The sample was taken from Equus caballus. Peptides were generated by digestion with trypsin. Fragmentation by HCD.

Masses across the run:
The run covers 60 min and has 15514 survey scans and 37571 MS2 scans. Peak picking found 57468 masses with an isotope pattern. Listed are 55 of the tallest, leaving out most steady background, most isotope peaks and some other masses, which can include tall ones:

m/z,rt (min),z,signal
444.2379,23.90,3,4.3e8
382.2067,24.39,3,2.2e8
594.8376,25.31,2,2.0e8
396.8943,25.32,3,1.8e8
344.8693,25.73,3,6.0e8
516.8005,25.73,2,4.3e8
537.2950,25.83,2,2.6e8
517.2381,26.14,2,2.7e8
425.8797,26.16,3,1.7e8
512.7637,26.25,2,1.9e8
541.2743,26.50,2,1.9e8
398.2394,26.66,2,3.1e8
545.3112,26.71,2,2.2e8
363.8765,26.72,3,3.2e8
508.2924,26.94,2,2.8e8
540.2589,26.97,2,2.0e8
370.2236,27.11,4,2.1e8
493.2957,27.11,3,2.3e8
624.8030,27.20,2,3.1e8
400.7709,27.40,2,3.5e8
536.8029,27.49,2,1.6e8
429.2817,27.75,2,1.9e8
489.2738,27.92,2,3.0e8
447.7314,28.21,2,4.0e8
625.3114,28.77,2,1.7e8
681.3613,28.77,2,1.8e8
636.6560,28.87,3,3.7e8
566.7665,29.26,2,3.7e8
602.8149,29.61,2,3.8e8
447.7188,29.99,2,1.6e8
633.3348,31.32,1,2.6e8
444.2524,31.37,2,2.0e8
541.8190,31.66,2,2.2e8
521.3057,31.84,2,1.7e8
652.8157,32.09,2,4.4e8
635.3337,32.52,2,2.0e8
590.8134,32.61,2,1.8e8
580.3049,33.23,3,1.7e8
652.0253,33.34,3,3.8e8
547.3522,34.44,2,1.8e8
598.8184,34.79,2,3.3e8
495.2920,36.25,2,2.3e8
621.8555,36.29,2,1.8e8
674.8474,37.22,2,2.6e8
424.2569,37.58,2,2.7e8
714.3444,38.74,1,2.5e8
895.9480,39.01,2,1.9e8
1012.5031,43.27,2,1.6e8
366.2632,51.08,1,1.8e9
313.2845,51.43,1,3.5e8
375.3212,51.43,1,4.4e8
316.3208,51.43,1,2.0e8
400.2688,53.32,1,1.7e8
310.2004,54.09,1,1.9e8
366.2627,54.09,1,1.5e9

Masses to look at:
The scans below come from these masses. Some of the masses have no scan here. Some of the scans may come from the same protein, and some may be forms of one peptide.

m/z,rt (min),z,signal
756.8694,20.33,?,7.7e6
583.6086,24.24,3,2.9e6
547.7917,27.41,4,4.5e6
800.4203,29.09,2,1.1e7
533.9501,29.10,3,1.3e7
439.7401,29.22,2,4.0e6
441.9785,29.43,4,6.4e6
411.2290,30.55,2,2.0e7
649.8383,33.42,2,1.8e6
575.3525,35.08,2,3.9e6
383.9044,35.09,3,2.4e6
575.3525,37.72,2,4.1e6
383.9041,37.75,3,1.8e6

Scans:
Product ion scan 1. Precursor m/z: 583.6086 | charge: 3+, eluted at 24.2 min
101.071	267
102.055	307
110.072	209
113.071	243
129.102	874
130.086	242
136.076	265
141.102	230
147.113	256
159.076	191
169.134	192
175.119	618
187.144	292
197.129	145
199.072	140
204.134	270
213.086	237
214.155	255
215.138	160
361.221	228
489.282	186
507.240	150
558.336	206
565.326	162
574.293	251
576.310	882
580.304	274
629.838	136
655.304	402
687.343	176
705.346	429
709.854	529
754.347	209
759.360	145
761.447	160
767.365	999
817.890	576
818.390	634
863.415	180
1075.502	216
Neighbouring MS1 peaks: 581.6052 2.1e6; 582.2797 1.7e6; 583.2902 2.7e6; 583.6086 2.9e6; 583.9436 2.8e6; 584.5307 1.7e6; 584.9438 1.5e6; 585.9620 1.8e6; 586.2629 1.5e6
Identified fragments: y1 +R at 175.119, y3 +SV at 361.221, y4 +Q at 489.282, y5 +S at 576.310, y6 +E at 705.346, y8 +GT at 863.415, y10 +PD at 1075.502, y6-H2O at 687.343, b2-H2O at 199.072, b6-H2O at 655.304, a1 at 102.055, Q immonium at 101.071
Top hit: ESNDKVPDGTESQSVR via the M+1 peak, good, 90%

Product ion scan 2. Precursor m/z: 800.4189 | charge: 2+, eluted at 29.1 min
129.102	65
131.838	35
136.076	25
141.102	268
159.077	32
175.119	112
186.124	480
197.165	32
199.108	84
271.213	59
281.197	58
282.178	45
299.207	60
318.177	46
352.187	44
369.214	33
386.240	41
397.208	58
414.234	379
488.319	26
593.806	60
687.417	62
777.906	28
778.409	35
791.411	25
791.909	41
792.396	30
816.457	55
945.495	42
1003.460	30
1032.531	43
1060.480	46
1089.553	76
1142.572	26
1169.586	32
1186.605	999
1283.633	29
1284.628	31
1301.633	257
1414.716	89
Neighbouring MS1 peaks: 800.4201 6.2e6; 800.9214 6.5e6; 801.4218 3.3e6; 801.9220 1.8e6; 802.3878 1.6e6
Identified fragments: y1 +R at 175.119, y4 +TLV at 488.319, y6 +AQ at 687.417, y7 +E at 816.457, y8 +E at 945.495, y9 +S at 1032.531, y10 +G at 1089.553, y11 +P at 1186.605, y11^2+ at 593.806, y12 +D at 1301.633, y13 +L at 1414.716, b1 +(cam)-K at 186.124, b2 +L at 299.207, b3 +D at 414.234, y11-NH3 at 1169.586, y12-H2O at 1283.633, b2-H2O at 281.197, b2-NH3 at 282.178, b3-NH3 at 397.208, a2 at 271.213, a3 at 386.240, p-H2O^2+ at 791.411, p-NH3^2+ at 791.909, y12-H2O iso1 at 1284.628
Top hit: (cam)-KLDPGSEEAQTLVR, good, 85%

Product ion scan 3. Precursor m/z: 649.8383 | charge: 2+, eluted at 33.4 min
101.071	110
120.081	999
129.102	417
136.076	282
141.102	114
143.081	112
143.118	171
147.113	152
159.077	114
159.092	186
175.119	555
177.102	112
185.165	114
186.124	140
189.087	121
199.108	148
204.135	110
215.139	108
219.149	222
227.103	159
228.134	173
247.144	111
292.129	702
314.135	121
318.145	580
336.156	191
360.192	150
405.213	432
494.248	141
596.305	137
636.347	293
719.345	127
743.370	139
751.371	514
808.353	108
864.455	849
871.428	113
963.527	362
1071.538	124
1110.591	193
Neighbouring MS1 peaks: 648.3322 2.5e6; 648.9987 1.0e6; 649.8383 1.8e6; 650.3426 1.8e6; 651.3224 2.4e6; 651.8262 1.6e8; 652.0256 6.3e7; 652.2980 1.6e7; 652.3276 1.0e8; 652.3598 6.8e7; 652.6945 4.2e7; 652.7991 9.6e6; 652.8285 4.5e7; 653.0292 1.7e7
Identified fragments: y1 +R at 175.119, y4 +E(cam)FK at 636.347, y5 +D at 751.371, y6 +L at 864.455, y7 +V at 963.527, y8 +F at 1110.591, b2 +ST at 189.087, b3 +F at 336.156, b3-H2O at 318.145, internal FV-CO at 219.149, internal FV at 247.144, F immonium at 120.081
Top hit: STFVLDE(cam)FKR, tentative, 55% / STFVLDEFK(cam)R, speculative, 20%
The site of the modification is ambiguous.

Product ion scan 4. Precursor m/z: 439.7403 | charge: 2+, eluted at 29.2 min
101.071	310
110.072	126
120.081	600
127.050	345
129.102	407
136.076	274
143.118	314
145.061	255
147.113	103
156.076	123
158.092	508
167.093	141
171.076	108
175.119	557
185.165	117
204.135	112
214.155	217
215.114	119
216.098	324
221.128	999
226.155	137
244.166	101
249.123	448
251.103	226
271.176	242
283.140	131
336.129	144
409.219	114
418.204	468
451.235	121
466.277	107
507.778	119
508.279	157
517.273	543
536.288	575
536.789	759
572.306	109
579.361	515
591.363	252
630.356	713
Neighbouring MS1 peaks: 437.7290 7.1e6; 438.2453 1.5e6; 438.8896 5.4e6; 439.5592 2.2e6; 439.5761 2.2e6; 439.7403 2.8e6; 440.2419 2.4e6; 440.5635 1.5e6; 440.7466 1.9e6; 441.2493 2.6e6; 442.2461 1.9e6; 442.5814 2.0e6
Identified fragments: y1 +R at 175.119, y3 +GE(cam) at 418.204, y4 +V at 517.273, y5 +L at 630.356, b2 +TF at 249.123, y1-NH3 at 158.092, a2 at 221.128, F immonium at 120.081
Top hit: TFLVGE(cam)R, fair, 70%

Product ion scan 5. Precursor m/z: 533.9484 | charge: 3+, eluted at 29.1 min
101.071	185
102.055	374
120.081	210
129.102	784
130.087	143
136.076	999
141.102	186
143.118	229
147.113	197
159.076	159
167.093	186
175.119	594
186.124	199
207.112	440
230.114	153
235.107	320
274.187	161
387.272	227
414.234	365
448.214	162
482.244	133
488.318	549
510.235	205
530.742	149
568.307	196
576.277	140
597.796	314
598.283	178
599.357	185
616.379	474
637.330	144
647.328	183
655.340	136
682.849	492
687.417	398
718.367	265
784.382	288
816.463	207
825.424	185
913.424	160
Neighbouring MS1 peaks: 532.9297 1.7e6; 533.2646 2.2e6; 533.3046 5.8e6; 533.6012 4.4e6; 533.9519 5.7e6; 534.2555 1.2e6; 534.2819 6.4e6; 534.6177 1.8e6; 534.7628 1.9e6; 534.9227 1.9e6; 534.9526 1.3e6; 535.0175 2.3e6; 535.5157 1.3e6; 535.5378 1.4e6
Identified fragments: y1 +R at 175.119, y2 +V at 274.187, y3 +L at 387.272, y4 +T at 488.318, y5 +Q at 616.379, y6 +A at 687.417, y7 +E at 816.463, b1 +(cam)-K at 186.124, b3 +LD at 414.234, b5 +PG at 568.307, b6 +S at 655.340, b7 +E at 784.382, b8 +E at 913.424, y5-NH3 at 599.357, b2-H2O^2+ at 141.102, b6-H2O at 637.330, b8-H2O^2+ at 448.214, b11-H2O^2+ at 598.283, internal QT at 230.114, Q immonium at 101.071, E immonium at 102.055
Top hit: (cam)-KLDPGSEEAQTLVR, speculative, 35% / KLD(cam)PGSEEAQTLVR, speculative, 30% / K(cam)LDPGSEEAQTLVR, speculative, 5%
The site of the modification is ambiguous.

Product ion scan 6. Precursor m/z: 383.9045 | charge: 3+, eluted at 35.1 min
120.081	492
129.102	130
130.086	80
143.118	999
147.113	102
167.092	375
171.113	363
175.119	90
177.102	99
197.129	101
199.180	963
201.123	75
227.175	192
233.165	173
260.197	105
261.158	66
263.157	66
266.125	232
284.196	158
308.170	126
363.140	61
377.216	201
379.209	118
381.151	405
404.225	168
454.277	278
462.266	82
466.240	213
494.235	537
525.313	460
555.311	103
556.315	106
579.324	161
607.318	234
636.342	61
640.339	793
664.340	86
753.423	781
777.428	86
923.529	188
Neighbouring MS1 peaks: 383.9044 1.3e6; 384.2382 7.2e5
Identified fragments: y1 +K at 147.113, y2 +L at 260.197, y3 +H(cam) at 454.277, y4 +A at 525.313, y4^2+ at 263.157, y5 +D at 640.339, y6 +L at 753.423, y6^2+ at 377.216, y8 +GL at 923.529, y8^2+ at 462.266, b2 +IL at 227.175, b3 +G at 284.196, y1-H2O at 129.102, y1-NH3 at 130.086, a2 at 199.180, internal LG-CO at 143.118, internal LG at 171.113, internal AH(cam) at 266.125, internal H(cam)L at 308.170, internal AH(cam)L at 379.209, internal DAH(cam) at 381.151, internal LDAH(cam) at 494.235
Top hit: ILGLLDAH(cam)LK, good, 90%

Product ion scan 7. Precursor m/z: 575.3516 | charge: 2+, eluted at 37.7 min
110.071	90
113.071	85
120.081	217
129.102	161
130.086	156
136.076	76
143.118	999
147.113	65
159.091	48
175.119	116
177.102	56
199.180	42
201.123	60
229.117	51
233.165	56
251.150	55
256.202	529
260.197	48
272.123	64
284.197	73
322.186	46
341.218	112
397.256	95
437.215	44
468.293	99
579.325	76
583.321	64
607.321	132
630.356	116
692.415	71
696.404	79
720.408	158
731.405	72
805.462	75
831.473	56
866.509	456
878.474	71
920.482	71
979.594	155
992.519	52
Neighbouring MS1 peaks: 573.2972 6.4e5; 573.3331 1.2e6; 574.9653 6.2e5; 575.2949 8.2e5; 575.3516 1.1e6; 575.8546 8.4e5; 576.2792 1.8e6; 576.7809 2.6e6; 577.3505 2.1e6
Identified fragments: y1 +K at 147.113, y2 +L at 260.197, y3 +H at 397.256, y4 +A at 468.293, y5 +D at 583.321, y6 +L at 696.404, y8 +GL at 866.509, y9 +L at 979.594, b2 +(cam)-IL at 284.197, b3 +G at 341.218, y1-H2O at 129.102, y1-NH3 at 130.086, a1 at 143.118, a2 at 256.202, internal LD-CO at 201.123, internal LD at 229.117, internal HL at 251.150, internal AHL at 322.186, internal LDAH at 437.215, H immonium at 110.071
Top hit: (cam)-ILGLLDAHLK, good, 85%

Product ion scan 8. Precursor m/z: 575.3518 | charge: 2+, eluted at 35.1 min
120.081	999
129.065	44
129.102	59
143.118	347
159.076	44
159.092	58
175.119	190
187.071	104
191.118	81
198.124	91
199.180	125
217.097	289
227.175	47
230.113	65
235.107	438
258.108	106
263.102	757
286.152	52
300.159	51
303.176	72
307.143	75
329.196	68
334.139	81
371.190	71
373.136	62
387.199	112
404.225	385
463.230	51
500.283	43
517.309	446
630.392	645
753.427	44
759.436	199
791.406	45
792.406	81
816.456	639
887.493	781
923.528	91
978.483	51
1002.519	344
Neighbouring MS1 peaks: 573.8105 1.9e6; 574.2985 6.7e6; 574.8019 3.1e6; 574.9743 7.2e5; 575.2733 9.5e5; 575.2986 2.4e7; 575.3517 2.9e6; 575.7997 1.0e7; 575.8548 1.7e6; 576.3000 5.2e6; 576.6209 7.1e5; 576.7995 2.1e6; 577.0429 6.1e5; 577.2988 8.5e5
Identified fragments: none made
Top hit: no reliable match

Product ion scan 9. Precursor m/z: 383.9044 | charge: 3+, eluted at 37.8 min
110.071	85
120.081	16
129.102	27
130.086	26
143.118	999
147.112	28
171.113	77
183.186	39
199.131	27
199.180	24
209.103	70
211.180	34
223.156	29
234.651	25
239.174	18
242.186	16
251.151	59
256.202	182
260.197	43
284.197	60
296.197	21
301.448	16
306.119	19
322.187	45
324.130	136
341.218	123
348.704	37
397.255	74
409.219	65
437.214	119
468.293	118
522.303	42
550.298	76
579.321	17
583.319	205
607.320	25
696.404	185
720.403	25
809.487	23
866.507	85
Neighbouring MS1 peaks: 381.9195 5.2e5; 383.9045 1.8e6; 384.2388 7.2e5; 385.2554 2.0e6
The same neutral mass as scan 7, in a different charge state and at about the same time. Shared peaks include that scan's b3, y1, y2, y3, y4, y5, y6 and y8.
Identified fragments: y1 +K at 147.112, y2 +L at 260.197, y3 +H at 397.255, y3^2+ at 199.131, y4 +A at 468.293, y4^2+ at 234.651, y5 +D at 583.319, y6 +L at 696.404, y6^2+ at 348.704, y7 +L at 809.487, y8 +G at 866.507, b1 +(cam)-I at 171.113, b2 +L at 284.197, b3 +G at 341.218, y1-H2O at 129.102, y1-NH3 at 130.086, y2-H2O at 242.186, a1 at 143.118, a2 at 256.202, internal AH at 209.103, internal HL-CO at 223.156, internal HL at 251.151, internal AHL at 322.187, internal DAH at 324.130, internal LDAH at 437.214, H immonium at 110.071
Top hit: (cam)-ILGLLDAHLK, good, 85%

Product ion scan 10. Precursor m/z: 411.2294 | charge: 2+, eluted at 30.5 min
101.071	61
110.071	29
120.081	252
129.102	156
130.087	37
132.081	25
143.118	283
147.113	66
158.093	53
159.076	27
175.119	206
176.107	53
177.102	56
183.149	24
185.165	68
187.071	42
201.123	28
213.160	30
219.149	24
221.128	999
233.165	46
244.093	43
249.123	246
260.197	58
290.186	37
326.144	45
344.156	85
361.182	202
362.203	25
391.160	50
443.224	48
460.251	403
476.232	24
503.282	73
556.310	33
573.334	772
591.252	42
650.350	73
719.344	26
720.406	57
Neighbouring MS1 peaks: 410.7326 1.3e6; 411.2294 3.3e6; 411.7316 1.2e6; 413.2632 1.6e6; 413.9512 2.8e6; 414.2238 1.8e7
Identified fragments: y1 +R at 175.119, y3 +GE at 361.182, y4 +V at 460.251, y5 +L at 573.334, y6 +F at 720.406, b2 +TF at 249.123, b3 +L at 362.203, y1-NH3 at 158.093, y3-NH3 at 344.156, y4-NH3 at 443.224, y5-NH3 at 556.310, a2 at 221.128, internal GE-CO at 159.076, internal LV-CO at 185.165, internal GE at 187.071, internal LV at 213.160, F immonium at 120.081
Top hit: TFLVGER, firm, 99%

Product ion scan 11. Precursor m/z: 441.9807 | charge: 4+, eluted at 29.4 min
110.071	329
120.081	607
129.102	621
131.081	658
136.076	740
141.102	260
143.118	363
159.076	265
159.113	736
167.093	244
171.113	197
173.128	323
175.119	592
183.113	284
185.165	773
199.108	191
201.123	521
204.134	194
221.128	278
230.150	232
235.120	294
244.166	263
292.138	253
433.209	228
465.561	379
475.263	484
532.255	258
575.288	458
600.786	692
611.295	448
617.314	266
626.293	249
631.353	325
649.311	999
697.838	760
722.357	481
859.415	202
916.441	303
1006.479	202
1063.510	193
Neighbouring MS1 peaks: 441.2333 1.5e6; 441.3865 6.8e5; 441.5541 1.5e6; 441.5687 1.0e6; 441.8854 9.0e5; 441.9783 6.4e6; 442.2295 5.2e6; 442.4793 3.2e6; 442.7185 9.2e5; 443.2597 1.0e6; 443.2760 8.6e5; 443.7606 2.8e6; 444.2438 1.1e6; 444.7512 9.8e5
Identified fragments: y1 +R at 175.119, y5 at 575.288, y6 +F at 722.357, y7 +H(cam) at 916.441, y8 +F at 1063.510, y8^2+ at 532.255, y9^2+ +H at 600.786, y10^2+ +P at 649.311, y10^3+ at 433.209, y11^2+ +P at 697.838, y11^3+ at 465.561, a2 at 185.165, internal SA-CO at 131.081, internal SA at 159.076, internal LS-CO at 173.128, internal LS-H2O at 183.113, internal LS at 201.123, internal PH at 235.120, H immonium at 110.071, F immonium at 120.081
Top hit: VLSAPPHFH(cam)FGQTNR, tentative, 60% / VLSAPPH(cam)FHFGQTNR, speculative, 10%
The site of the modification is ambiguous.

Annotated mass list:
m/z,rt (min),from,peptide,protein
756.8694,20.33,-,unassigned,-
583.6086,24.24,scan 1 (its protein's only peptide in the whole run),ESNDKVPDGTESQSVR via the M+1 peak,ARHGAP18 (rests on one peptide)
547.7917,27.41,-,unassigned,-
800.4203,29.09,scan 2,(cam)-KLDPGSEEAQTLVR,EEF1G
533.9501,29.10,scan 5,(cam)-KLDPGSEEAQTLVR (only a guess),"EEF1G, if the peptide is right"
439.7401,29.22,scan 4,TFLVGE(cam)R (uncertain),"EEF1G, if the peptide is right"
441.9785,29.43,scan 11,VLSAPPHFH(cam)FGQTNR (uncertain),"EEF1G, if the peptide is right"
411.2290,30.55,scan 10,TFLVGER,EEF1G
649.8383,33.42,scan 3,STFVLDE(cam)FKR (uncertain),"EEF1G, if the peptide is right"
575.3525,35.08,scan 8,unassigned,-
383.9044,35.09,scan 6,ILGLLDAH(cam)LK,EEF1G
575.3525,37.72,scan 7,(cam)-ILGLLDAHLK,EEF1G
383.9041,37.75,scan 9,(cam)-ILGLLDAHLK,EEF1G

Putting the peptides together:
- Scans 2, 6, 7, 9 and 10: 3 peptides of Elongation factor 1-gamma (EEF1G, A2Q127). These scans cover residues 138-147, 150-156 and 401-414 of its 437 residues. Scans 3, 4, 5 and 11 may belong here too.